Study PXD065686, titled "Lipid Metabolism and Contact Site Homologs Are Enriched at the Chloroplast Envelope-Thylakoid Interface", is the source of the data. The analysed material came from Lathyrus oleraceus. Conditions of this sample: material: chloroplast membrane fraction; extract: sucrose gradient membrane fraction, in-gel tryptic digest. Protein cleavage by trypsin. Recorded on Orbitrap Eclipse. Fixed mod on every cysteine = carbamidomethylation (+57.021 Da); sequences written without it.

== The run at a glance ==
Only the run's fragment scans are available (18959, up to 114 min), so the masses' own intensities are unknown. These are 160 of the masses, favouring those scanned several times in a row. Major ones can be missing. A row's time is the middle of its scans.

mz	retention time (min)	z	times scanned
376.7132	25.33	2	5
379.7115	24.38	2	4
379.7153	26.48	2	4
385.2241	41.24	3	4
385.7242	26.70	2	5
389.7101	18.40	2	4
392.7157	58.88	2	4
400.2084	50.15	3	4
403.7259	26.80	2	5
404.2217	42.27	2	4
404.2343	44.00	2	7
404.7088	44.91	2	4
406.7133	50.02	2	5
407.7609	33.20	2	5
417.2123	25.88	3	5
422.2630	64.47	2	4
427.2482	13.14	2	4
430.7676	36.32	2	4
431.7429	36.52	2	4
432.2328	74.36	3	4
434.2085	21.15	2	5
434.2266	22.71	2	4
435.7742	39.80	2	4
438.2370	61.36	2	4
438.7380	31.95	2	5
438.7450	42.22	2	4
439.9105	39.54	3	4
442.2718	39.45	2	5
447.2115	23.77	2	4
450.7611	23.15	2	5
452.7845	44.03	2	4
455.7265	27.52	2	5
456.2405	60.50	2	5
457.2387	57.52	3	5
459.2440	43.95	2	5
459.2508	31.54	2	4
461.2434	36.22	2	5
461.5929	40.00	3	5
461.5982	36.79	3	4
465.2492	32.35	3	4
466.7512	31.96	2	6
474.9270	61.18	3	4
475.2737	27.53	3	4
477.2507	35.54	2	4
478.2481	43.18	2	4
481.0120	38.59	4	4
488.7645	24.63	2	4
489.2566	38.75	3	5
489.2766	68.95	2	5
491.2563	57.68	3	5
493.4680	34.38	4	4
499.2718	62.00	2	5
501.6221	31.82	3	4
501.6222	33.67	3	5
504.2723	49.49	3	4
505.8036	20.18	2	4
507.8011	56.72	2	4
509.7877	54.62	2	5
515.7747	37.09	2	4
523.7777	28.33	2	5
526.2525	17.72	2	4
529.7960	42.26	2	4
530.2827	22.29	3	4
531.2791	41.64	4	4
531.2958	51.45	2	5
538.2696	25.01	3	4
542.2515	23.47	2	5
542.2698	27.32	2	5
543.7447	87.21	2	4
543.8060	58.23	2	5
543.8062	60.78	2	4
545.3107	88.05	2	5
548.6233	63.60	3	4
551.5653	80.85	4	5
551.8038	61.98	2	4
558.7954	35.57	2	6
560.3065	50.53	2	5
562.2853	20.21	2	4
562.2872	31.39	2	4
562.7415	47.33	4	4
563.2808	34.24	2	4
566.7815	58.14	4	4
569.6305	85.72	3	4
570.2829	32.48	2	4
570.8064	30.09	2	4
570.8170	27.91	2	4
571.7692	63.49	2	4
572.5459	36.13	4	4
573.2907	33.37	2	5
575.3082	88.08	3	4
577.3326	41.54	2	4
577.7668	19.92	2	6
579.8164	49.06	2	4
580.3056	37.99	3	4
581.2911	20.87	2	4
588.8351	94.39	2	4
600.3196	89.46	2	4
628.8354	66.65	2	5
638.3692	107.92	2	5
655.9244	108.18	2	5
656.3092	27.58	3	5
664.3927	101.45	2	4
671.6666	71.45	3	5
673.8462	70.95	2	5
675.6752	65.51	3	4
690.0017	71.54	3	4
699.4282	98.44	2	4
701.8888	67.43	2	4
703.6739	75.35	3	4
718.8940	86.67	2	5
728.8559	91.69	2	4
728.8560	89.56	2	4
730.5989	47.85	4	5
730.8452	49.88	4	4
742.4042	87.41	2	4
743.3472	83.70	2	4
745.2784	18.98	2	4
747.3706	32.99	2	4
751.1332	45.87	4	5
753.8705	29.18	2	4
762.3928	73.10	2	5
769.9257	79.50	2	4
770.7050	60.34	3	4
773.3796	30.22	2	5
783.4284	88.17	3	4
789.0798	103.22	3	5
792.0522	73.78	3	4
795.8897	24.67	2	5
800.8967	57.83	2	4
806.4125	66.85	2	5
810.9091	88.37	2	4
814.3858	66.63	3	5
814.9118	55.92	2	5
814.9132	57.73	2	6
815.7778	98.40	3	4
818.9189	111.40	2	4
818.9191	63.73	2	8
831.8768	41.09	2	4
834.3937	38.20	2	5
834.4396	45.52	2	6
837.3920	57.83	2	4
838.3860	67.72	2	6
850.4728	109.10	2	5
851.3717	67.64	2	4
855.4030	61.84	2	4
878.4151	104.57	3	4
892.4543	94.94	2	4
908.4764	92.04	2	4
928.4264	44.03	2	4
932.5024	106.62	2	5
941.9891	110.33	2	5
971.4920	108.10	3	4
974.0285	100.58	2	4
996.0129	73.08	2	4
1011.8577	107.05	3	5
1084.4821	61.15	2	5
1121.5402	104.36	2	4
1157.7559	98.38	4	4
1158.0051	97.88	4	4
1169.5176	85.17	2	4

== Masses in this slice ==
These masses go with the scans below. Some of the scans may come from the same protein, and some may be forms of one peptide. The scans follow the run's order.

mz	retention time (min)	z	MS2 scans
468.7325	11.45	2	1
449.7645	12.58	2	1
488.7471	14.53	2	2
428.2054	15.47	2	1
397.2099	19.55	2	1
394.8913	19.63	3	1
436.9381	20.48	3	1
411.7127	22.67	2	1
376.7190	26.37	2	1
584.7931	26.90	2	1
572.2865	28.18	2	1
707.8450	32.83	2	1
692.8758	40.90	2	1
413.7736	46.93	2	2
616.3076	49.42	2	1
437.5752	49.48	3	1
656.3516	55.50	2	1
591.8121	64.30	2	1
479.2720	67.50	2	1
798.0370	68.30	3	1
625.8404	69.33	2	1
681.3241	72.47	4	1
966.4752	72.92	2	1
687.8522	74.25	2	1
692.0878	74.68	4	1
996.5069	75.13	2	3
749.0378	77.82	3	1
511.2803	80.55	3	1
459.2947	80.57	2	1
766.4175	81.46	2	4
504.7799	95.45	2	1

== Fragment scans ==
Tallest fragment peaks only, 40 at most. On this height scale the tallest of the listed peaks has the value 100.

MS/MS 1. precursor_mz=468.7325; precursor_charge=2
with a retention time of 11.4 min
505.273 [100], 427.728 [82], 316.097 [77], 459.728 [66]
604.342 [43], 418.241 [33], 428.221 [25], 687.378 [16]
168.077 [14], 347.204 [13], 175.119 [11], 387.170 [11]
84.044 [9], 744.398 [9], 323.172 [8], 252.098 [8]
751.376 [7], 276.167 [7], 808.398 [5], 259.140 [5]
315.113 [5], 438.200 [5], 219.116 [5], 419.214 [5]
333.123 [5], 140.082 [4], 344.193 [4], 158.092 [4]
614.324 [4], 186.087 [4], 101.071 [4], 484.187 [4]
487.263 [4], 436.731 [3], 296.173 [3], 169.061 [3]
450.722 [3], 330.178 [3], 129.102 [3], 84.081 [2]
Interpreted peaks: 84.044 Imm-Q-NH3, 101.071 a1, 158.092 a2, 168.077 b2-H2O, 169.061 b2-NH3, 175.119 y1, 186.087 b2, 259.140 y2-NH3, 276.167 y2, 315.113 b3-H2O, 316.097 b3-NH3, 330.178 y3-NH3, 333.123 b3, 347.204 y3, 418.241 y4, 436.731 precursor-CH4SO²⁺, 459.728 precursor-H2O²⁺, 487.263 y5-H2O, 505.273 y5, 604.342 y6, 687.378 y7-CH4SO, 744.398 y8-CH4SO, 751.376 y7, 808.398 y8
First choice: QGM(+15.99)VSAATR [99%]
Protein: Rieske domain-containing protein (KIW84_071846, A0A9D4VJC8)

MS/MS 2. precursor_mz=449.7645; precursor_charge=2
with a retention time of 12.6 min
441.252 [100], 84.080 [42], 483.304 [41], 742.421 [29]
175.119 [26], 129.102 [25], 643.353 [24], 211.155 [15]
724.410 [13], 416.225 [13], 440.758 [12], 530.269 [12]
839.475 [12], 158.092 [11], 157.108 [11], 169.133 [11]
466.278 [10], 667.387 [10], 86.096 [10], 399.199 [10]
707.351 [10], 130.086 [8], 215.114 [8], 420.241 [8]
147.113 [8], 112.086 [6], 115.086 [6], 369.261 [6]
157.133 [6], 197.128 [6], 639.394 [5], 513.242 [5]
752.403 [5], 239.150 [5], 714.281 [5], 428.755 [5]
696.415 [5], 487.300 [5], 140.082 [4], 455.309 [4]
Interpreted peaks: 86.096 Imm-L/I, 112.086 Imm-R-NH3, 157.108 y1-H2O, 158.092 y1-NH3, 175.119 y1, 215.114 y2-NH3, 239.150 b2-NH3, 369.261 b3, 399.199 y4-NH3, 416.225 y4, 440.758 precursor-H2O²⁺, 441.252 precursor-NH3²⁺, 455.309 a4, 466.278 b4-NH3, 483.304 b4, 513.242 y5-NH3, 530.269 y5, 639.394 a6, 643.353 y6, 667.387 b6, 696.415 a7, 724.410 b7, 742.421 y7
First choice: RVINPSGR [99%]
Protein: Large ribosomal subunit protein uL15c (RPL15, P31165)

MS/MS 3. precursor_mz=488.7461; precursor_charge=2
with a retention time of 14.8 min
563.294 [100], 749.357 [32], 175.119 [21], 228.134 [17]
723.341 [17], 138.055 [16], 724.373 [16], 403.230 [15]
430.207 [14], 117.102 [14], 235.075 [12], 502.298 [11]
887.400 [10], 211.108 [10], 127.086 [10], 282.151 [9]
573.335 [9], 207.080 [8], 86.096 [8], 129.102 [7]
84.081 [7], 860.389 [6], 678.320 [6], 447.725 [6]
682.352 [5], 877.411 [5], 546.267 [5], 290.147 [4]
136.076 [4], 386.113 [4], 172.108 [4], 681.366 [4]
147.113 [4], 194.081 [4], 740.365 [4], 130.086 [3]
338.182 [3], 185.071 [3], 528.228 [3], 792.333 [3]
Interpreted peaks: 136.076 Imm-Y, 175.119 y1, 211.108 b2-NH3, 228.134 b2, 282.151 y4²⁺, 338.182 y2, 430.207 y7-H2O²⁺, 546.267 y4-NH3, 563.294 y4, 678.320 y5, 749.357 y6, 860.389 y7-NH3, 877.411 y7
First choice: VQADPQYR [99%]
Protein: ACT domain-containing protein (KIW84_071645, A0A9D4ZTD7)

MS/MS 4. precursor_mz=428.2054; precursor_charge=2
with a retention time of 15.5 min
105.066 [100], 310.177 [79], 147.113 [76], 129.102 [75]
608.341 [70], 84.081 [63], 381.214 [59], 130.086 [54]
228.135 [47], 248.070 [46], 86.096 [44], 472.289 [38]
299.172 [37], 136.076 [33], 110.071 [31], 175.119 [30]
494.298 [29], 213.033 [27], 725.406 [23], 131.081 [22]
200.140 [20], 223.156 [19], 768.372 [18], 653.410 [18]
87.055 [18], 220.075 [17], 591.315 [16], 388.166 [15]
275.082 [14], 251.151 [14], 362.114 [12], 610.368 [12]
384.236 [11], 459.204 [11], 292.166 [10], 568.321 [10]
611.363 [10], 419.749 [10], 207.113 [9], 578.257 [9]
Interpreted peaks: 84.081 Imm-K-NH3, 86.096 Imm-L/I, 87.055 Imm-N, 129.102 y1-H2O, 130.086 y1-NH3, 136.076 Imm-Y, 147.113 y1, 200.140 int. NL-CO, 220.075 a2, 228.135 int. NL, 248.070 b2, 275.082 int. CN, 292.166 y2-H2O, 299.172 int. NLA, 310.177 y2, 362.114 b3, 381.214 y3, 388.166 int. CNL, 459.204 int. CNLA, 494.298 y4, 591.315 y5-NH3, 608.341 y5, 768.372 y6
First choice: SCNLAYK [99%]
Protein: Rieske domain-containing protein (KIW84_071846, A0A9D4VJC8)

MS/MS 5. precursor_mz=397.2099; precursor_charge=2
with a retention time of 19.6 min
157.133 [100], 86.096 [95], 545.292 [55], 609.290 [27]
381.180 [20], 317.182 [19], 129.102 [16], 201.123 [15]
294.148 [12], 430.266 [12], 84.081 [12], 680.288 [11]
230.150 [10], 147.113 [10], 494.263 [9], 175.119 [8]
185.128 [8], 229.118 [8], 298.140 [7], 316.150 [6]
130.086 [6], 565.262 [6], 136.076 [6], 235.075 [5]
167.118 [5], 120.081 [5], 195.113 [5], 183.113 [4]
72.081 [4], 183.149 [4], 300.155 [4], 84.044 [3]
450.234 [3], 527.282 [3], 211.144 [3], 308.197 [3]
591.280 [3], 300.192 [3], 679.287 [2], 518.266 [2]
Interpreted peaks: 84.081 Imm-K-NH3, 86.096 Imm-L/I, 129.102 y1-H2O, 130.086 y1-NH3, 147.113 y1, 157.133 a2, 167.118 b2-H2O, 183.113 int. LS-H2O, 185.128 b2, 201.123 int. LS, 229.118 int. ID, 230.150 y2-CH4SO, 235.075 int. SM(+15.99), 294.148 y2, 298.140 int. DLS-H2O, 300.155 b3, 316.150 int. DLS, 317.182 y3-CH4SO, 381.180 y3, 430.266 y4-CH4SO, 494.263 y4, 545.292 y5-CH4SO, 591.280 y5-H2O, 609.290 y5
First choice: AIDLSM(+15.99)K [99%]
Protein: Cytochrome b-c1 complex subunit 7 (KIW84_060807, A0A9D4W0N2)

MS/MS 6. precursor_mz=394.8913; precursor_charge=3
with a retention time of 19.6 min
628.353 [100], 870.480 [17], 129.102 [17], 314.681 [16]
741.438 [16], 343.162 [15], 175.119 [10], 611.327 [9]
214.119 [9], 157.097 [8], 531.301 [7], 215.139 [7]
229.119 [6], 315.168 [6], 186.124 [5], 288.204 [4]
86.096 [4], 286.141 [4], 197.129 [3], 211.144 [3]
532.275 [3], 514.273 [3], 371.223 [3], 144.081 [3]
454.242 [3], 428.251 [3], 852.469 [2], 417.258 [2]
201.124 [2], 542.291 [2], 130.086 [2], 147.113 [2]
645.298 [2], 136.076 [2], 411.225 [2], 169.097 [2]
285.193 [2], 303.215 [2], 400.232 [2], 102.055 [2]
Interpreted peaks: 86.096 Imm-L/I, 102.055 Imm-E, 129.102 a2, 157.097 b2, 175.119 y1, 186.124 a3, 201.124 int. VE-CO, 211.144 int. IP, 214.119 b3, 229.119 int. VE, 286.141 int. GVE, 303.215 y2, 314.681 y5²⁺, 343.162 int. GGVE, 371.223 y6²⁺, 400.232 y3-NH3, 417.258 y3, 454.242 int. PNNK, 514.273 y4-NH3, 531.301 y4, 611.327 y5-NH3, 628.353 y5, 741.438 y6, 852.469 y7-H2O, 870.480 y7
First choice: VGGVEIPNNKR [99%]
Protein: Ribosomal 40S subunit protein S13 (KIW84_053920, A0A9D4WRP5)

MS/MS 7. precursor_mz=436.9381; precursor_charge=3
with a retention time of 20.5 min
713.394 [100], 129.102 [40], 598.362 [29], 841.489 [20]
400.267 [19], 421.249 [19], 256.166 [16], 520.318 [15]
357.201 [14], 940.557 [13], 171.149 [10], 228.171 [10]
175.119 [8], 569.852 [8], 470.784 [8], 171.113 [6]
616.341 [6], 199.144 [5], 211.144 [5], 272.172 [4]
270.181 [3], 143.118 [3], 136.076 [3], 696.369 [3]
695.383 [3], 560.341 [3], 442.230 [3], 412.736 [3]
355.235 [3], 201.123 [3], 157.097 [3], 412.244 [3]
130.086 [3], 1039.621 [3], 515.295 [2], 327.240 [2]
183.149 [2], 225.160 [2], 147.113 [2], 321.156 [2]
Interpreted peaks: 129.102 int. GV-CO, 143.118 a2, 157.097 int. GV, 171.113 b2, 171.149 int. VV-CO, 175.119 y1, 199.144 int. VV, 228.171 int. VK, 256.166 int. GVV, 270.181 b3, 272.172 y2, 327.240 int. VVK, 355.235 int. GVVV, 357.201 y6²⁺, 400.267 y3, 412.244 y7-H2O²⁺, 412.736 y7-NH3²⁺, 421.249 y7²⁺, 442.230 int. KPTD, 470.784 y8²⁺, 515.295 y4, 520.318 y9²⁺, 569.852 y10²⁺, 598.362 y11²⁺, 616.341 y5, 695.383 y6-H2O, 696.369 y6-NH3, 713.394 y6, 841.489 y7, 940.557 y8, 1039.621 y9
First choice: LGVVVKPTDKPR [99%]
Protein: 30S ribosomal protein 3, chloroplastic (KIW84_011224, A0A9D4YP99)

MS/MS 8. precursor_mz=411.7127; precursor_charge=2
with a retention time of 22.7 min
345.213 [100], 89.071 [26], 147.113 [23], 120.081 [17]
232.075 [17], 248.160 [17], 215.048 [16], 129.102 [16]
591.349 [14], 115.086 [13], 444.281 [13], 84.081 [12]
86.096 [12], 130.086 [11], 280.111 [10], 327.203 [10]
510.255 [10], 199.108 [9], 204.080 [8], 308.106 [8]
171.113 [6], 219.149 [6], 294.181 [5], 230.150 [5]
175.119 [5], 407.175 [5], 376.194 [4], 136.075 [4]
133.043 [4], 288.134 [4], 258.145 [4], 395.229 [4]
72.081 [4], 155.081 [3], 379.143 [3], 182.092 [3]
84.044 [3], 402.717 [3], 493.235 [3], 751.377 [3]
Interpreted peaks: 72.081 Imm-V, 84.081 Imm-K-NH3, 120.081 Imm-F, 129.102 y1-H2O, 130.086 y1-NH3, 133.043 Imm-C(cam), 147.113 y1, 171.113 int. PT-CO, 199.108 int. PT, 204.080 a2, 230.150 y2-H2O, 232.075 b2, 248.160 y2, 280.111 int. CF-CO, 308.106 int. CF, 327.203 y3-H2O, 345.213 y3, 376.194 y6²⁺, 379.143 b3, 407.175 int. CFV, 444.281 y4, 591.349 y5, 751.377 y6
First choice: ACFVPTK [99%]
Protein: Rieske domain-containing protein (KIW84_071846, A0A9D4VJC8)

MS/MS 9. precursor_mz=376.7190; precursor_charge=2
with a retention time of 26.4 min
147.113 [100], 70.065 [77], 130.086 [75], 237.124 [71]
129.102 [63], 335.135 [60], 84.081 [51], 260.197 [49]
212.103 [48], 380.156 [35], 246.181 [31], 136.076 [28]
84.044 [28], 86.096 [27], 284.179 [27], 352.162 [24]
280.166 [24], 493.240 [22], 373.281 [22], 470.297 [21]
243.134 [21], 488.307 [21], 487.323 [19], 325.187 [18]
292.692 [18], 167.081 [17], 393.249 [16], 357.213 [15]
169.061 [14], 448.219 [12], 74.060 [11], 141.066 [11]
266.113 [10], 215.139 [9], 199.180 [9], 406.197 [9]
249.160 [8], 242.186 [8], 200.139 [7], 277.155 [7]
Interpreted peaks: 70.065 Imm-P, 84.044 a1, 84.081 Imm-K-NH3, 86.096 Imm-L/I, 129.102 y1-H2O, 130.086 y1-NH3, 147.113 y1, 242.186 y2-H2O, 260.197 y2, 352.162 a4, 373.281 y3, 380.156 b4, 493.240 b5
First choice: (-17.03)-QNGPILK [30%]
Protein: Cellulose synthase (KIW84_014174, A0A9D5BM03), if the peptide is right

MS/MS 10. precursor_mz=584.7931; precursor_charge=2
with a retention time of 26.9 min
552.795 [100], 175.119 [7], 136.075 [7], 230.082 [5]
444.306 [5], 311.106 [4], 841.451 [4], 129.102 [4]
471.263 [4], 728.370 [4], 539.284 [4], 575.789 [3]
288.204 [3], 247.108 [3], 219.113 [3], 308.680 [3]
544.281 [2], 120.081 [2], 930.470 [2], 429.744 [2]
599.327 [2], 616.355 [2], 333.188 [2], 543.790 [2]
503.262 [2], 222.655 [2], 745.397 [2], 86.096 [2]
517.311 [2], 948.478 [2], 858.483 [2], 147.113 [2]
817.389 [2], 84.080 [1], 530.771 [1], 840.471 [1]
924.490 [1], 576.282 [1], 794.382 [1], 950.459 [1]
Interpreted peaks: 86.096 Imm-L/I, 136.075 Imm-Y, 175.119 y1, 247.108 b2-CH4SO, 308.680 y5²⁺, 311.106 b2, 429.744 y7²⁺, 444.306 y3, 471.263 y8-CH4SO²⁺, 503.262 y8²⁺, 552.795 precursor-CH4SO²⁺, 575.789 precursor-H2O²⁺, 576.282 precursor-NH3²⁺, 599.327 y5-NH3, 616.355 y5, 728.370 y6-NH3, 745.397 y6, 840.471 y7-H2O, 841.451 y7-NH3, 858.483 y7, 930.470 b8-CH4SO
First choice: YM(+15.99)IEGDLRR [99%]
Protein: Ribosomal 40S subunit protein S13 (KIW84_053920, A0A9D4WRP5)

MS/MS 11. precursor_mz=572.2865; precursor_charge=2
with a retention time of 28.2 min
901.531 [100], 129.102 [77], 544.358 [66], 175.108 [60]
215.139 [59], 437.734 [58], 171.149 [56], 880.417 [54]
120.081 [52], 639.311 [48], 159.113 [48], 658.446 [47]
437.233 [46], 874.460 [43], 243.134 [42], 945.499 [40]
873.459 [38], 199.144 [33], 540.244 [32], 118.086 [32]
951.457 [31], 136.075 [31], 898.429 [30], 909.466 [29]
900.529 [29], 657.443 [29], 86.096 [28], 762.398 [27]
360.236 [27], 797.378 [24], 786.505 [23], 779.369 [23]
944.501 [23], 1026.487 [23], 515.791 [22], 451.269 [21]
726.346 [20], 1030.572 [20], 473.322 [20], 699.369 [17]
Interpreted peaks: 118.086 y1, 159.113 a2, 175.108 y2, 540.244 b5, 639.311 b6, 726.346 b7, 779.369 b8-H2O, 797.378 b8, 880.417 b9-H2O, 898.429 b9, 951.457 b10-H2O, 1026.487 b11
First choice: SVESHVSATAGV [99%]
Protein: 3-isopropylmalate dehydrogenase (KIW84_058357, A0A9D5AM99)
Further peaks fit a co-eluting peptide: LEDQIALGKR, charge 2, m/z 571.83; its peaks: 243.134 b2, 360.236 y3, 473.322 y4, 544.358 y5, 657.443 y6, 900.529 y8

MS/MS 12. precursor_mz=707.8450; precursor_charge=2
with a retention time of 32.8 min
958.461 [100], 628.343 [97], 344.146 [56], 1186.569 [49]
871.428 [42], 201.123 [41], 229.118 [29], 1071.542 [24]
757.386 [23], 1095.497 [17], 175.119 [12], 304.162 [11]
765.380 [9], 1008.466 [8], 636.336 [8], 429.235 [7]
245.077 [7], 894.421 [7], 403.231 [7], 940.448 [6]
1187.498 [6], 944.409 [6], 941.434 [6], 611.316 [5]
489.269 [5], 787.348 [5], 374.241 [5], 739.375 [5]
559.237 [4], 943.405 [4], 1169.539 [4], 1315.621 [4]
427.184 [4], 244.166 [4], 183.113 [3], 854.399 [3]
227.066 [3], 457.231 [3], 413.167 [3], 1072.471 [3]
Interpreted peaks: 175.119 y1, 201.123 a2, 227.066 int. ED-H2O, 229.118 b2, 245.077 int. ED, 304.162 y2, 344.146 b3, 403.231 y3, 429.235 a4, 457.231 b4, 611.316 y5-NH3, 628.343 y5, 739.375 y6-H2O, 757.386 y6, 787.348 b7, 854.399 y7-NH3, 871.428 y7, 940.448 y8-H2O, 941.434 y8-NH3, 958.461 y8, 1071.542 y9, 1169.539 y10-NH3, 1186.569 y10, 1315.621 y11
First choice: VEDLSNEPQVER [99%]
Protein: ACT domain-containing protein (KIW84_071645, A0A9D4ZTD7)
Further peaks fit a co-eluting peptide: ATM(+15.99)SNEEFDNLK, charge 2, m/z 707.81; its peaks: 374.241 y3, 489.269 y4, 636.336 y5, 765.380 y6, 894.421 y7, 1008.466 y8, 1095.497 y9

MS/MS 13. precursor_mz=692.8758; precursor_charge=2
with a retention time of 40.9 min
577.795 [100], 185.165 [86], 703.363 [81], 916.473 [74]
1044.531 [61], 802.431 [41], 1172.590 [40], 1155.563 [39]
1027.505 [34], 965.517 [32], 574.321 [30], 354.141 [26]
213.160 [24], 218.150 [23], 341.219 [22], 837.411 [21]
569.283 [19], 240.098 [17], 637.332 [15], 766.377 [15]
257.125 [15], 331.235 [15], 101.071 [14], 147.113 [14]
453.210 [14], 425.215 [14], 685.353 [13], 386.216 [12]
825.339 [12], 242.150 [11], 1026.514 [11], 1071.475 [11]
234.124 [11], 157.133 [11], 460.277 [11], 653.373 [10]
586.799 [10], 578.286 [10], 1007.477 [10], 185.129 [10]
Interpreted peaks: 101.071 Imm-Q, 147.113 y1, 185.165 a2, 213.160 b2, 218.150 y2, 242.150 int. IQ, 257.125 int. QQ, 331.235 y3, 341.219 b3, 460.277 y4, 574.321 y5, 577.795 y10-H2O²⁺, 578.286 y10-NH3²⁺, 586.799 y10²⁺, 685.353 y6-H2O, 703.363 y6, 802.431 y7, 916.473 y8, 1026.514 y9-H2O, 1027.505 y9-NH3, 1044.531 y9, 1155.563 y10-NH3, 1172.590 y10
First choice: VIQQNVENELAK [99%]
Protein: Chaperone protein ClpB3 (KIW84_011771, A0A9D5BFX4)
Further peaks fit a co-eluting peptide: LAESM(+15.99)AEFVESR, charge 2, m/z 692.82; its peaks: 185.129 b2, 637.332 y5, 766.377 y6, 837.411 y7, 1071.475 y9

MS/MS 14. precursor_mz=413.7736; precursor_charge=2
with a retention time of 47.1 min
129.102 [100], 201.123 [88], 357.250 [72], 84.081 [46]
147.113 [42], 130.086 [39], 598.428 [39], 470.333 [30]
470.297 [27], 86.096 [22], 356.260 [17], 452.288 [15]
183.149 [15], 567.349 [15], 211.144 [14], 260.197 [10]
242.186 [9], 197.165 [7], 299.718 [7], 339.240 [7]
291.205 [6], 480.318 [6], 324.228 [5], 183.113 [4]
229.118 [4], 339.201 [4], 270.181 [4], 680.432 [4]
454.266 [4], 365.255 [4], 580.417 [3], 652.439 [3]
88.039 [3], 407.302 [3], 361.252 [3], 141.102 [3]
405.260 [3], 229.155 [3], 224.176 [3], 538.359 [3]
Interpreted peaks: 84.081 Imm-K-NH3, 86.096 Imm-L/I, 88.039 a1, 129.102 y1-H2O, 130.086 y1-NH3, 147.113 y1, 183.149 int. LP-CO, 201.123 a2, 211.144 int. LP, 229.118 b2, 242.186 y2-H2O, 260.197 y2, 291.205 y5-NH3²⁺, 299.718 y5²⁺, 324.228 int. LPL, 339.201 b3-H2O, 339.240 y3-H2O, 356.260 y6²⁺, 357.250 y3, 405.260 precursor-NH3²⁺, 452.288 b4-H2O, 470.297 b4, 470.333 y4, 567.349 b5, 598.428 y5, 652.439 a6, 680.432 b6
First choice: DLKLPLK [99%]
Protein: 16 kDa subunit of oxygen evolving system of photosystem II (psbQ, Q7Y1T5)

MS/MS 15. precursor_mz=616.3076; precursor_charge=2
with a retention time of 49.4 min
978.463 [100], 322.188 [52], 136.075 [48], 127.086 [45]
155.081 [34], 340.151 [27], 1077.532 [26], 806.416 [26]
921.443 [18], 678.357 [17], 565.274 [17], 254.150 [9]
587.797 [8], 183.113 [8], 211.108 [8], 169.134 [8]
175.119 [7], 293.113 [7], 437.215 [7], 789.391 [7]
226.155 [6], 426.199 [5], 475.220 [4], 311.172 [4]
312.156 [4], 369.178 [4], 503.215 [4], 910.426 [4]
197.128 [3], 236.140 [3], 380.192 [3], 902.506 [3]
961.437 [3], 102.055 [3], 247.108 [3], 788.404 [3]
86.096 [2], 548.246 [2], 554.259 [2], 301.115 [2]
Interpreted peaks: 86.096 Imm-L/I, 127.086 a2, 155.081 b2, 169.134 int. PV-CO, 175.119 y1, 197.128 int. PV, 226.155 a3, 236.140 b3-H2O, 254.150 b3, 301.115 int. GDQ, 311.172 b4, 322.188 y2, 369.178 int. PVGD, 426.199 b5, 437.215 y3, 548.246 y4-NH3, 554.259 b6, 565.274 y4, 587.797 y10²⁺, 678.357 y5, 788.404 y6-H2O, 789.391 y6-NH3, 806.416 y6, 910.426 b9, 921.443 y7, 961.437 y8-NH3, 978.463 y8, 1077.532 y9
First choice: GPVGDQIQDFR [99%]
Protein: GOLD domain-containing protein (KIW84_020064, A0A9D4Y8P1)

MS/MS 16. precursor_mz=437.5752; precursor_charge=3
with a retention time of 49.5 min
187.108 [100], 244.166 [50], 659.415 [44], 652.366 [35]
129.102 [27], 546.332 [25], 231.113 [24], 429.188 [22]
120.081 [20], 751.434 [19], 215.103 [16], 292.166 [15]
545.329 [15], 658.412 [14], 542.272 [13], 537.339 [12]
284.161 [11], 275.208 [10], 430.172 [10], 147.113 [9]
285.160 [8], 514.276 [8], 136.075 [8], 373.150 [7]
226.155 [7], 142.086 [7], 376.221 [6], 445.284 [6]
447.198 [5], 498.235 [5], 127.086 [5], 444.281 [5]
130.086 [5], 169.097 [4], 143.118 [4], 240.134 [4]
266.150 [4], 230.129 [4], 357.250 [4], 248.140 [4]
Interpreted peaks: 120.081 Imm-F, 129.102 y1-H2O, 130.086 y1-NH3, 136.075 Imm-Y, 147.113 y1, 248.140 a2, 275.208 y2, 373.150 b3-NH3, 376.221 y6²⁺, 429.188 b4-H2O, 430.172 b4-NH3, 447.198 b4, 537.339 y4, 542.272 b5-H2O, 652.366 y5, 751.434 y6
First choice: QFNGLVDVYKK [99%]
Protein: ADP/ATP translocase (KIW84_055775, A0A9D5AIV8)

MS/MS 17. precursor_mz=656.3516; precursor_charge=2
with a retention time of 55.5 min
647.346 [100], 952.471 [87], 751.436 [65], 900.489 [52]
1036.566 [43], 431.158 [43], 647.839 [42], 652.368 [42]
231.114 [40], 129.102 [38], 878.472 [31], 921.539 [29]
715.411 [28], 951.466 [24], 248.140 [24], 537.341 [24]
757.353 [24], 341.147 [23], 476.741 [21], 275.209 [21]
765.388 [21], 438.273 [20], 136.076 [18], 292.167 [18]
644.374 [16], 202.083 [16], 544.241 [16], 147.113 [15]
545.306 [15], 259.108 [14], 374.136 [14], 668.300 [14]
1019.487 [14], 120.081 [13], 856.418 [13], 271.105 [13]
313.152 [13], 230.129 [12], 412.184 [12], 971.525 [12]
Interpreted peaks: 120.081 Imm-F, 129.102 y1-H2O, 136.076 Imm-Y, 147.113 y1, 248.140 a2, 259.108 b2-NH3, 275.209 y2, 292.167 int. YK, 374.136 b3-NH3, 431.158 b4-NH3, 438.273 y3, 537.341 y4, 544.241 b5-NH3, 647.346 precursor-H2O²⁺, 647.839 precursor-NH3²⁺, 652.368 y5, 751.436 y6, 757.353 b7-H2O, 856.418 b8-H2O, 921.539 y8, 1019.487 b9-H2O, 1036.566 y9
First choice: QFDGLVDVYKK [99%]
Protein: ADP/ATP translocase (KIW84_055775, A0A9D5AIV8) (or a close relative)

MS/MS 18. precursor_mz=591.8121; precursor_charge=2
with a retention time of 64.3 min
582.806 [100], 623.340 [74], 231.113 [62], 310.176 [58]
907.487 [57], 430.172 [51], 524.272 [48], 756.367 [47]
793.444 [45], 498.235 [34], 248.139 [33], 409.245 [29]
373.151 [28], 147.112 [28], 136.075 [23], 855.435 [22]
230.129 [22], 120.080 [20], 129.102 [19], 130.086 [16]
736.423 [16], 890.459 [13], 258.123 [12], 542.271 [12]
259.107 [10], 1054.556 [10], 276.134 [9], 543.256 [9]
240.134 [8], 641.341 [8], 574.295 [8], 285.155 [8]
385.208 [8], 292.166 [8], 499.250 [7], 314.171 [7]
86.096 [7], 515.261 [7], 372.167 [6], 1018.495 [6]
Compared with scan 16, the neutral mass is about 128.09 Da lighter. Recurring here: scan 16's y1. Shifted by that mass: that scan's y4 to 409.245 (y3 here), y5 to 524.272 (y4 here), y6 to 623.340 (y5 here).
Interpreted peaks: 86.096 Imm-L/I, 120.080 Imm-F, 129.102 y1-H2O, 130.086 y1-NH3, 136.075 Imm-Y, 147.112 y1, 248.139 a2, 258.123 b2-H2O, 259.107 b2-NH3, 276.134 b2, 285.155 int. NGL, 292.166 y2-H2O, 310.176 y2, 314.171 int. VDV, 372.167 b3-H2O, 373.151 b3-NH3, 385.208 int. GLVD, 409.245 y3, 430.172 b4-NH3, 524.272 y4, 542.271 b5-H2O, 543.256 b5-NH3, 582.806 precursor-H2O²⁺, 623.340 y5, 641.341 b6-H2O, 736.423 y6, 756.367 b7-H2O, 793.444 y7, 855.435 b8-H2O, 890.459 y8-NH3, 907.487 y8, 1018.495 b9-H2O, 1054.556 y9
First choice: QFNGLVDVYK [99%]
Protein: ADP/ATP translocase (KIW84_055775, A0A9D5AIV8)

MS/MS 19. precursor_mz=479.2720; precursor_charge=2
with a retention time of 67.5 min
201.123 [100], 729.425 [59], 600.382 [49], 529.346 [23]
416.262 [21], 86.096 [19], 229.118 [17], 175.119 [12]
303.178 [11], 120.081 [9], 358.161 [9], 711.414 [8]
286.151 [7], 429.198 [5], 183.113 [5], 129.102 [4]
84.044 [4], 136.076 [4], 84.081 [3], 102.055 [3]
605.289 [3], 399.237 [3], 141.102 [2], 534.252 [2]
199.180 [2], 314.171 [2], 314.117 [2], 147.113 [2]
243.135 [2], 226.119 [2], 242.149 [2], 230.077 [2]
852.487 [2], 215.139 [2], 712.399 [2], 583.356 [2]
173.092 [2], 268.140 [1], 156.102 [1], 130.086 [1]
Interpreted peaks: 84.044 Imm-E-H2O, 86.096 Imm-L/I, 102.055 Imm-E, 175.119 y1, 201.123 a2, 215.139 int. LE-CO, 229.118 b2, 242.149 int. IQ, 243.135 int. LE, 286.151 y2-NH3, 303.178 y2, 314.171 int. LEA, 358.161 b3, 399.237 y3-NH3, 416.262 y3, 429.198 b4, 529.346 y4, 583.356 y5-NH3, 600.382 y5, 711.414 y6-H2O, 712.399 y6-NH3, 729.425 y6
First choice: DLEALIQR [99%]
Protein: Chaperone protein ClpB3 (KIW84_011771, A0A9D5BFX4)

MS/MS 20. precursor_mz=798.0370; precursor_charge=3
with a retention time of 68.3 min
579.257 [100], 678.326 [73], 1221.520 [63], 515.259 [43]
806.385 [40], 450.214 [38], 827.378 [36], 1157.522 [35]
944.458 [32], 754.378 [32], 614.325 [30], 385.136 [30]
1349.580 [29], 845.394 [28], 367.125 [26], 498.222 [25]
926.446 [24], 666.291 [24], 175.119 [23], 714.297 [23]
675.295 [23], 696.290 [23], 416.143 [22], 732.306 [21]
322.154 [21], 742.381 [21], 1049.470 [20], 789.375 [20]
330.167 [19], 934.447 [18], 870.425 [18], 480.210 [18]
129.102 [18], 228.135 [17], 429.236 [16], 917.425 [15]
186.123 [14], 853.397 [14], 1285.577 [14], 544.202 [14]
Interpreted peaks: 175.119 y1, 228.135 int. VQ, 322.154 y2, 330.167 int. LSE, 385.136 b4-H2O, 416.143 int. QGDD, 429.236 int. SEIV, 450.214 y3, 498.222 b5-H2O, 515.259 y4-CH4SO, 579.257 y4, 614.325 y5-CH4SO, 666.291 y11-H2O²⁺, 675.295 y11²⁺, 678.326 y5, 714.297 b7-H2O, 732.306 b7, 742.381 y6-CH4SO, 806.385 y6, 827.378 b8-H2O, 845.394 b8, 917.425 y7-NH3, 926.446 b9-H2O, 934.447 y7, 944.458 b9, 1049.470 y8, 1157.522 y10-CH4SO, 1221.520 y10, 1285.577 y11-CH4SO, 1349.580 y11
First choice: EDGTLSEIVVQGDDQQVEQM(+15.99)R [99%]
Protein: Protein COFACTOR ASSEMBLY OF COMPLEX C SUBUNIT B ccb1 (KIW84_033119, A0A9D4Y0G2)

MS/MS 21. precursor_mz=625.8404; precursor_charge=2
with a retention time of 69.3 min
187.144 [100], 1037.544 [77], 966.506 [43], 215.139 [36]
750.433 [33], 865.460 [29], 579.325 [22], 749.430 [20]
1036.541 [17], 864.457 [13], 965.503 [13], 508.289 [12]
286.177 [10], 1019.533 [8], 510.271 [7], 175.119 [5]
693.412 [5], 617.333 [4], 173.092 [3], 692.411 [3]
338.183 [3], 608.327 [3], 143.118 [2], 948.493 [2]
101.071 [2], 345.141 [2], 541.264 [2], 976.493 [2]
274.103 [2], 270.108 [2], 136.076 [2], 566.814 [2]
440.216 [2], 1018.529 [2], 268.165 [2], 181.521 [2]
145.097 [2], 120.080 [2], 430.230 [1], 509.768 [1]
Interpreted peaks: 136.076 Imm-Y, 145.097 int. AT-CO, 173.092 int. AT, 175.119 y1, 187.144 a2, 215.139 b2, 268.165 b3-H2O, 274.103 int. TDG, 286.177 b3, 338.183 y2, 345.141 int. ATDG, 508.289 y4, 509.768 y10-H2O²⁺, 541.264 b6-H2O, 579.325 y5, 617.333 precursor-NH3²⁺, 692.411 y6, 749.430 y7, 864.457 y8, 965.503 y9, 1018.529 y10-H2O, 1036.541 y10
First choice: TLATDGIAGLYR [99%]
Protein: a variant or close relative of ADP/ATP translocase (KIW84_055775, A0A9D5AIV8)

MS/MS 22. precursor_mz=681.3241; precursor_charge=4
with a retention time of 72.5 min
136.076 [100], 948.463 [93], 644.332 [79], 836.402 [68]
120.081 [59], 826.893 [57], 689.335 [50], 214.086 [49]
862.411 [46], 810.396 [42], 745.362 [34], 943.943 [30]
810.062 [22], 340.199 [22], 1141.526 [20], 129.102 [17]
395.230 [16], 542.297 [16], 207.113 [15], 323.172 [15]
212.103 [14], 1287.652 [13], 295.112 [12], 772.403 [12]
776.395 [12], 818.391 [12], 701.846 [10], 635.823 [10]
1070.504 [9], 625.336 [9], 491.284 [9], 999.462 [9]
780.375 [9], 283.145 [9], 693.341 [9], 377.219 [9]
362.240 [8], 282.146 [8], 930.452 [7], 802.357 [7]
Interpreted peaks: 120.081 Imm-F, 129.102 y1-H2O, 136.076 Imm-Y, 212.103 int. PN, 282.146 int. PPS, 295.112 b2, 340.199 int. PNK, 362.240 y3, 395.230 int. PPSI, 491.284 y4, 542.297 int. PPSIF, 625.336 b6-CH4SO, 635.823 y12-NH3²⁺, 644.332 y12²⁺, 689.335 b6, 693.341 y6, 701.846 y13²⁺, 745.362 y14²⁺, 772.403 b7-CH4SO, 780.375 y7, 810.062 y22³⁺, 810.396 y22³⁺+i, 818.391 b7-H2O, 826.893 y15²⁺, 836.402 b7, 862.411 y16²⁺, 930.452 y9-H2O, 943.943 y17²⁺, 948.463 y9, 999.462 b8, 1070.504 b9, 1287.652 y12
First choice: FM(+15.99)PPSIFYAYSDPNKPASSDESKK [99%]
Protein: Rieske domain-containing protein (KIW84_071846, A0A9D4VJC8)

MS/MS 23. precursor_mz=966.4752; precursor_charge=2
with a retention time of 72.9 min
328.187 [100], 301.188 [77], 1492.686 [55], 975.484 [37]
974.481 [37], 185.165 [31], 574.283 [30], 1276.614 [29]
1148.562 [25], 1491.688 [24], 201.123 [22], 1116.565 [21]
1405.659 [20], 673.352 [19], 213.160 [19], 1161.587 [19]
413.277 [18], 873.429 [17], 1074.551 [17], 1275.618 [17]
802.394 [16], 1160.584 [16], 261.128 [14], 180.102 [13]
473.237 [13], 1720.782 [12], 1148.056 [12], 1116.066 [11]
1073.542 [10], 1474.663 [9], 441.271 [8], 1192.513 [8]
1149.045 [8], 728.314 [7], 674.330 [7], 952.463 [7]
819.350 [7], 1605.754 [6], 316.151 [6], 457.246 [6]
Interpreted peaks: 185.165 a2, 201.123 int. IS, 213.160 b2, 301.188 y3, 316.151 int. DIS, 328.187 b3, 413.277 a4, 441.271 b4, 473.237 y5, 574.283 y6, 673.352 y7, 802.394 y8, 873.429 y9, 974.481 y10, 975.484 y10+i, 1073.542 y11, 1160.584 y12, 1161.587 y12+i, 1275.618 y13, 1474.663 y15-NH3, 1491.688 y15
First choice: IVDISEDSVTAEVTGDPGK [99%]
Protein: ACT domain-containing protein (KIW84_071645, A0A9D4ZTD7)

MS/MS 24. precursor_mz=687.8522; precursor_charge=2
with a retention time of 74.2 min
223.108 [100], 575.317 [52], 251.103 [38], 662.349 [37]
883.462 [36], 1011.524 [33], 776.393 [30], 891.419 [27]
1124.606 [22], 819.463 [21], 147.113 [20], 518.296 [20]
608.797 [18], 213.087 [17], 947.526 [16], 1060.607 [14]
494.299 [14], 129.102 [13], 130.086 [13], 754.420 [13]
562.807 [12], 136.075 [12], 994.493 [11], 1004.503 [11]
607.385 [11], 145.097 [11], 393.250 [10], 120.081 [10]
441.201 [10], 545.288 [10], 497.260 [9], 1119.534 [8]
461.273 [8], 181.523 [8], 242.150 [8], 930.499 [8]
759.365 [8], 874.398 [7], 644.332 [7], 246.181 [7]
Interpreted peaks: 120.081 Imm-F, 129.102 y1-H2O, 130.086 y1-NH3, 136.075 Imm-Y, 147.113 y1, 223.108 a2, 242.150 int. LQ, 246.181 y2, 251.103 b2, 393.250 y3, 494.299 y4, 497.260 y8-H2O²⁺, 562.807 y9²⁺, 607.385 y5, 644.332 y10²⁺, 754.420 y6, 819.463 y7-CH4SO, 883.462 y7, 947.526 y8-CH4SO, 994.493 y8-NH3, 1011.524 y8, 1060.607 y9-CH4SO, 1124.606 y9
First choice: SYLQEM(+15.99)LTFVK [99%]
Protein: Cytochrome b-c1 complex subunit 7 (KIW84_060807, A0A9D4W0N2)

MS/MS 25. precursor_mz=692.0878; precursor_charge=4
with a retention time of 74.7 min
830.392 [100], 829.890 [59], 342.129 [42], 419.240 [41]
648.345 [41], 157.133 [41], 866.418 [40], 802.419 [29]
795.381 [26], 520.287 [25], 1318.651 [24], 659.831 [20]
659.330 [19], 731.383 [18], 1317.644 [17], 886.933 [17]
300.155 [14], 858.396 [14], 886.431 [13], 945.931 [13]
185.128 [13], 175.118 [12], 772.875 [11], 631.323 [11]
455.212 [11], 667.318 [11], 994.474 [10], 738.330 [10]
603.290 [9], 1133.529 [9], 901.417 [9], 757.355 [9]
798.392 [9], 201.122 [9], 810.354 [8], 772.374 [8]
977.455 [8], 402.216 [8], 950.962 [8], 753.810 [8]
Interpreted peaks: 157.133 a2, 175.118 y1, 185.128 b2, 201.122 int. LS, 300.155 b3, 342.129 int. PED, 402.216 y3-NH3, 419.240 y3, 455.212 int. LPED, 520.287 y4, 603.290 y10-NH3²⁺, 631.323 y5-NH3, 648.345 y5, 659.330 b11²⁺, 659.831 b11²⁺+i, 667.318 y11-H2O²⁺, 731.383 y6-CH4SO, 772.374 b13²⁺, 772.875 y13-NH3²⁺, 795.381 y6, 802.419 y7-CH4SO, 829.890 b14²⁺, 830.392 b14²⁺+i, 866.418 y7, 886.431 b15²⁺, 886.933 b15²⁺+i, 977.455 y8-NH3, 994.474 y8, 1133.529 y18²⁺, 1317.644 b11, 1318.651 b11+i
First choice: AIDLSM(+15.99)KHEYLPEDLQAM(+15.99)QTPFR [99%]
Protein: Cytochrome b-c1 complex subunit 7 (KIW84_060807, A0A9D4W0N2)

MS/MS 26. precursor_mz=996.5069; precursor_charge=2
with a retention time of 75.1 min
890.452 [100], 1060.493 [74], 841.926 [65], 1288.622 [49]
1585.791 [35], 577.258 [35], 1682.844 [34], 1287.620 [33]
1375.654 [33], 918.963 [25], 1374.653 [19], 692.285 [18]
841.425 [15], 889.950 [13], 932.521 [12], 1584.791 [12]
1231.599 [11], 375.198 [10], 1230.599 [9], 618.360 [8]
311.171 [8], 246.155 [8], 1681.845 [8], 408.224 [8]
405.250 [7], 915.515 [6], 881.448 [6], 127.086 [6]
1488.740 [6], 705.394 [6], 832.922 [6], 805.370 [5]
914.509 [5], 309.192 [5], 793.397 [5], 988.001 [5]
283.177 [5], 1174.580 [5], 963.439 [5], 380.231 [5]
Interpreted peaks: 246.155 y2, 283.177 a4, 311.171 b4, 375.198 y3, 380.231 a5, 405.250 int. PPPL, 408.224 b5, 577.258 y5, 618.360 b7, 692.285 y6, 705.394 b8, 805.370 y7, 841.425 y17²⁺, 889.950 y18²⁺, 914.509 b11-H2O, 932.521 b11, 963.439 y9, 988.001 precursor-NH3²⁺, 1060.493 y10, 1230.599 y12, 1231.599 y12+i, 1287.620 y13, 1288.622 y13+i, 1374.653 y14, 1584.791 y16, 1681.845 y17
First choice: VGGPPPLSGGLPGTLN(+0.98)SDEAR [99%]
Protein: 16 kDa subunit of oxygen evolving system of photosystem II (psbQ, Q7Y1T5)

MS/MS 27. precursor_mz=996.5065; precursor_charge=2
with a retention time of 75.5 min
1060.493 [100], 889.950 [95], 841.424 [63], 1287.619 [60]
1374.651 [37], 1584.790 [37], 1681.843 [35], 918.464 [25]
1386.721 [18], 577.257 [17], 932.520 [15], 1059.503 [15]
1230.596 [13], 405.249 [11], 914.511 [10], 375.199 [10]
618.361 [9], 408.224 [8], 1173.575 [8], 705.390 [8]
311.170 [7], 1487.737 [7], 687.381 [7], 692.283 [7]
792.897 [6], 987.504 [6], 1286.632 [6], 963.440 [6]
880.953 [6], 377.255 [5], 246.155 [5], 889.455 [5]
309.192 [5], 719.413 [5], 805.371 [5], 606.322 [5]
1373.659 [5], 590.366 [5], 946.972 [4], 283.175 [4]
The same precursor as scan 26 and at about the same time. The peaks in common include that scan's y10, y12, y13, y14, y16, y17, y17²⁺ and y18²⁺.
Interpreted peaks: 246.155 y2, 283.175 a4, 311.170 b4, 375.199 y3, 405.249 int. PPPL, 408.224 b5, 577.257 y5, 590.366 a7, 618.361 b7, 687.381 b8-H2O, 692.283 y6, 705.390 b8, 792.897 y16²⁺, 805.371 y7, 841.424 y17²⁺, 880.953 y18-H2O²⁺, 889.950 y18²⁺, 914.511 b11-H2O, 918.464 y19²⁺, 932.520 b11, 946.972 y20²⁺, 963.440 y9, 987.504 precursor-H2O²⁺, 1060.493 y10, 1173.575 y11, 1230.596 y12, 1287.619 y13, 1374.651 y14, 1487.737 y15, 1584.790 y16, 1681.843 y17
First choice: VGGPPPLSGGLPGTLN(+0.98)SDEAR [99%]
Protein: 16 kDa subunit of oxygen evolving system of photosystem II (psbQ, Q7Y1T5)

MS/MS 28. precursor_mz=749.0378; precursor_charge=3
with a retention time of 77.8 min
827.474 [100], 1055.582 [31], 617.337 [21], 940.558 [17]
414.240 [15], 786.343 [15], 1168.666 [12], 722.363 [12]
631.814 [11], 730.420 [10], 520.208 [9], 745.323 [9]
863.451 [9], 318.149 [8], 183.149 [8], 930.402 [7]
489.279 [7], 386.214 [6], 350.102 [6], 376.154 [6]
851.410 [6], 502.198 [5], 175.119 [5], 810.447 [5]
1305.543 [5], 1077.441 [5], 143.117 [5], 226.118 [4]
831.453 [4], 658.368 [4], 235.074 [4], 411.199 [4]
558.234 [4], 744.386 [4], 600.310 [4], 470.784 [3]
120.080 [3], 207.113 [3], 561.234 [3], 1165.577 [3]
Interpreted peaks: 143.117 a2, 175.119 y1, 226.118 int. PQ, 235.074 int. M(+15.99)S, 318.149 b3, 350.102 int. M(+15.99)SD, 376.154 int. M(+15.99)ID, 411.199 int. PQGQ, 414.240 y7²⁺, 470.784 y8²⁺, 489.279 y4, 502.198 b5-H2O, 520.208 b5, 558.234 int. PQGQM(+15.99), 600.310 y5-NH3, 617.337 y5, 730.420 y6, 745.323 b7, 810.447 y7-NH3, 827.474 y7, 831.453 y15-CH4SO²⁺, 863.451 y15²⁺, 930.402 b9, 940.558 y8, 1055.582 y9, 1077.441 b10, 1168.666 y10, 1305.543 b12
First choice: GLM(+15.99)SDPQGQM(+15.99)IDLPIQSNLR [99%]
Protein: DNA-directed RNA polymerase subunit beta'' (rpoC2, D5MAK5)

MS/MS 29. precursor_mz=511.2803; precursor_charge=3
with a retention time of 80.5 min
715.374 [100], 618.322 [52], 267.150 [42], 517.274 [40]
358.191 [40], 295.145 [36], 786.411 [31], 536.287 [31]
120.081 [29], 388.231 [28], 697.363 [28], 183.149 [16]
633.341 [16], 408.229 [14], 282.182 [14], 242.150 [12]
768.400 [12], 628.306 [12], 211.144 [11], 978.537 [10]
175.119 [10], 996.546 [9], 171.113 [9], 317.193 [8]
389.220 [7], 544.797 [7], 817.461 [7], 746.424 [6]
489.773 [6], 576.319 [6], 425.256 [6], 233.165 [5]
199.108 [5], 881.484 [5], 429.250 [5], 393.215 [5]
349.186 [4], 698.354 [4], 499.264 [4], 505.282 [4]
Interpreted peaks: 120.081 Imm-F, 171.113 int. PT-CO, 175.119 y1, 183.149 int. PL-CO, 199.108 int. PT, 211.144 int. PL, 242.150 int. IQ, 267.150 a2, 282.182 int. PLA, 295.145 b2, 317.193 y3, 349.186 y7-H2O²⁺, 358.191 y7²⁺, 388.231 y4, 389.220 int. FIQ, 408.229 b3, 489.773 y10-H2O²⁺, 499.264 y5-H2O, 505.282 precursor-H2O³⁺, 517.274 y5, 536.287 b4, 618.322 y6, 633.341 b5, 697.363 y7-H2O, 698.354 y7-NH3, 715.374 y7, 746.424 b6, 768.400 y8-H2O, 786.411 y8, 817.461 b7, 881.484 y9-H2O, 978.537 y10-H2O, 996.546 y10
First choice: FFIQPLAPTEAAAR [99%]
Protein: 16 kDa subunit of oxygen evolving system of photosystem II (psbQ, Q7Y1T5)

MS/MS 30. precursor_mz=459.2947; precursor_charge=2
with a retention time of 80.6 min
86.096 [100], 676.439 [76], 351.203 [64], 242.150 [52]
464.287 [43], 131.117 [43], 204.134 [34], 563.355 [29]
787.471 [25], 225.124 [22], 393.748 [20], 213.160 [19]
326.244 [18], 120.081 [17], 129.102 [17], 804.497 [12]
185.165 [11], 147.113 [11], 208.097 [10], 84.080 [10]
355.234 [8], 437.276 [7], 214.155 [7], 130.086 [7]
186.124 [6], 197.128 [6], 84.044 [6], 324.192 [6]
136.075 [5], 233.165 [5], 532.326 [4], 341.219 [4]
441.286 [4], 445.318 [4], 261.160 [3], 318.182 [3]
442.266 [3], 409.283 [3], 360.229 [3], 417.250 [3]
Interpreted peaks: 84.044 Imm-Q-NH3, 84.080 Imm-K-NH3, 86.096 Imm-L/I, 120.081 Imm-F, 129.102 y1-H2O, 130.086 y1-NH3, 147.113 y1, 185.165 int. LV-CO, 186.124 y2-H2O, 204.134 y2, 213.160 int. LV, 214.155 a2, 225.124 b2-NH3, 233.165 int. LF-CO, 242.150 b2, 261.160 int. LF, 318.182 int. LFG, 326.244 int. LVL, 341.219 int. QLV, 351.203 y3, 355.234 b3, 360.229 int. VLF, 417.250 int. VLFG, 437.276 b4-NH3, 464.287 y4, 563.355 y5, 676.439 y6, 787.471 y7-NH3, 804.497 y7
First choice: LQLVLFGK [99%]
Protein: a variant or close relative of ADP/ATP translocase (KIW84_055775, A0A9D5AIV8)

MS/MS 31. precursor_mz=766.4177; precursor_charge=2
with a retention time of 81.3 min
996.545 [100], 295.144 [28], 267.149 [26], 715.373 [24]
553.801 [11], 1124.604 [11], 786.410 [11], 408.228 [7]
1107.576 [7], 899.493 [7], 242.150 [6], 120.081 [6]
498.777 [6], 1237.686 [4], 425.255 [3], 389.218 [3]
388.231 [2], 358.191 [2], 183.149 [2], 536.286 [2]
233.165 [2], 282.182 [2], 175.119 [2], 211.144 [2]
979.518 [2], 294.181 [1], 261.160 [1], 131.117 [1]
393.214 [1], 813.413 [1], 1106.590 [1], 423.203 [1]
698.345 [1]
Same neutral mass as scan 29, at another charge. Shared peaks include scan 29's b3, b4, y1, y4, y7, y7²⁺, y8 and y10.
Interpreted peaks: 120.081 Imm-F, 175.119 y1, 183.149 int. PL-CO, 211.144 int. PL, 233.165 int. FI-CO, 242.150 int. IQ, 261.160 int. FI, 267.149 a2, 282.182 int. PLA, 295.144 b2, 358.191 y7²⁺, 388.231 y4, 389.218 int. FIQ, 408.228 b3, 498.777 y10²⁺, 536.286 b4, 553.801 y11-H2O²⁺, 698.345 y7-NH3, 715.373 y7, 786.410 y8, 899.493 y9, 979.518 y10-NH3, 996.545 y10, 1106.590 y11-H2O, 1107.576 y11-NH3, 1124.604 y11, 1237.686 y12
First choice: FFIQPLAPTEAAAR [99%]
Protein: 16 kDa subunit of oxygen evolving system of photosystem II (psbQ, Q7Y1T5)

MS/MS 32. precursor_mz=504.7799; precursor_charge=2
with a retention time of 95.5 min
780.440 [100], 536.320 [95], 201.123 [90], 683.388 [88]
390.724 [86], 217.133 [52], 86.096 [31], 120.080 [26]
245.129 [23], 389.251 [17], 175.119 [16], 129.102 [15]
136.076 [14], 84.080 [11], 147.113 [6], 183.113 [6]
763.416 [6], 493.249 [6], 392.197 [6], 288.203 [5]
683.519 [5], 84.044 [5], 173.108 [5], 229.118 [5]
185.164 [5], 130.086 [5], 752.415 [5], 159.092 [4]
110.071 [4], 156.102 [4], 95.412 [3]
Interpreted peaks: 86.096 Imm-L/I, 120.080 Imm-F, 175.119 y1, 201.123 a2, 217.133 int. PF-CO, 229.118 b2, 245.129 int. PF, 288.203 y2, 389.251 y3, 390.724 y6²⁺, 392.197 int. PFF, 536.320 y4, 683.388 y5, 763.416 y6-NH3, 780.440 y6
First choice: DLPFFTLR [99%]
Protein: J domain-containing protein (KIW84_055542, A0A9D4X0I4)

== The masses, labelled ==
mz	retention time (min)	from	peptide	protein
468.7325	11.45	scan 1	QGM(+15.99)VSAATR	Rieske domain-containing protein (A0A9D4VJC8)
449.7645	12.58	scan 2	RVINPSGR	RPL15
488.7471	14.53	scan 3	VQADPQYR	ACT domain-containing protein (A0A9D4ZTD7)
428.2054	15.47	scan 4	SCNLAYK	Rieske domain-containing protein (A0A9D4VJC8)
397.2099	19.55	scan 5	AIDLSM(+15.99)K	Cytochrome b-c1 complex subunit 7 (A0A9D4W0N2)
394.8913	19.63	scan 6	VGGVEIPNNKR	Ribosomal 40S subunit protein S13 (A0A9D4WRP5)
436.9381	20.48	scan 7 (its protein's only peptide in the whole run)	LGVVVKPTDKPR	30S ribosomal protein 3, chloroplastic (A0A9D4YP99) (rests on one peptide)
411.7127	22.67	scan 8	ACFVPTK	Rieske domain-containing protein (A0A9D4VJC8)
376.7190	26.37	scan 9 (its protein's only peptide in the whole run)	(-17.03)-QNGPILK (only a guess)	Cellulose synthase (A0A9D5BM03), if the peptide is right (rests on one peptide)
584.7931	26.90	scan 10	YM(+15.99)IEGDLRR	Ribosomal 40S subunit protein S13 (A0A9D4WRP5)
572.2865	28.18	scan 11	SVESHVSATAGV	3-isopropylmalate dehydrogenase (A0A9D5AM99)
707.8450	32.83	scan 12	VEDLSNEPQVER	ACT domain-containing protein (A0A9D4ZTD7)
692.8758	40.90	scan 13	VIQQNVENELAK	Chaperone protein ClpB3 (A0A9D5BFX4)
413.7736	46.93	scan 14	DLKLPLK	psbQ
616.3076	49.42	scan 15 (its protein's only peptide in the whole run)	GPVGDQIQDFR	GOLD domain-containing protein (A0A9D4Y8P1) (rests on one peptide)
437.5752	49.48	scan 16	QFNGLVDVYKK	ADP/ATP translocase (A0A9D5AIV8)
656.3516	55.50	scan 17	QFDGLVDVYKK	ADP/ATP translocase (A0A9D5AIV8) (or a close relative)
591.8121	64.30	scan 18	QFNGLVDVYK	ADP/ATP translocase (A0A9D5AIV8)
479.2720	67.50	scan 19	DLEALIQR	Chaperone protein ClpB3 (A0A9D5BFX4)
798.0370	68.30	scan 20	EDGTLSEIVVQGDDQQVEQM(+15.99)R	Protein COFACTOR ASSEMBLY OF COMPLEX C SUBUNIT B ccb1 (A0A9D4Y0G2)
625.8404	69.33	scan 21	TLATDGIAGLYR	a variant or close relative of ADP/ATP translocase (A0A9D5AIV8)
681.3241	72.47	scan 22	FM(+15.99)PPSIFYAYSDPNKPASSDESKK	Rieske domain-containing protein (A0A9D4VJC8)
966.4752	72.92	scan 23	IVDISEDSVTAEVTGDPGK	ACT domain-containing protein (A0A9D4ZTD7)
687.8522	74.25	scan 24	SYLQEM(+15.99)LTFVK	Cytochrome b-c1 complex subunit 7 (A0A9D4W0N2)
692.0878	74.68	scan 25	AIDLSM(+15.99)KHEYLPEDLQAM(+15.99)QTPFR	Cytochrome b-c1 complex subunit 7 (A0A9D4W0N2)
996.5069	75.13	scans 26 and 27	VGGPPPLSGGLPGTLN(+0.98)SDEAR	psbQ
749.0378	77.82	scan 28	GLM(+15.99)SDPQGQM(+15.99)IDLPIQSNLR	rpoC2
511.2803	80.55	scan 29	FFIQPLAPTEAAAR	psbQ
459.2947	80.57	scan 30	LQLVLFGK	a variant or close relative of ADP/ATP translocase (A0A9D5AIV8)
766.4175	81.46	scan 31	FFIQPLAPTEAAAR	psbQ
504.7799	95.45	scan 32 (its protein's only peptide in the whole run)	DLPFFTLR	J domain-containing protein (A0A9D4X0I4) (rests on one peptide)

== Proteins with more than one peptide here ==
- Scans 1, 4, 8 and 22: 4 peptides of Rieske domain-containing protein (KIW84_071846, A0A9D4VJC8). These scans cover residues 302-325, 402-408, 460-466 and 491-499 of its 534 residues.
- Scans 3, 12 and 23: 3 peptides of ACT domain-containing protein (KIW84_071645, A0A9D4ZTD7). These scans cover residues 140-151, 158-165 and 179-197 of its 474 residues.
- Scans 5, 24 and 25: 3 peptides of Cytochrome b-c1 complex subunit 7 (KIW84_060807, A0A9D4W0N2). These scans cover residues 69-102 of its 122 residues.
- Scans 6 and 10: 2 peptides of Ribosomal 40S subunit protein S13 (KIW84_053920, A0A9D4WRP5). These scans cover residues 47-57 and 105-113 of its 164 residues.
- Scans 13 and 19: 2 peptides of Chaperone protein ClpB3 (KIW84_011771, A0A9D5BFX4). These scans cover residues 168-175 and 911-922 of its 978 residues.
- Scans 14, 26, 27, 29 and 31: 3 peptides of 16 kDa subunit of oxygen evolving system of photosystem II (psbQ, Q7Y1T5). These scans cover residues 93-120 and 123-136 of its 234 residues.
- Scans 16, 17, 18, 21 and 30: 5 peptides of ADP/ATP translocase (KIW84_055775, A0A9D5AIV8) or of its close relatives.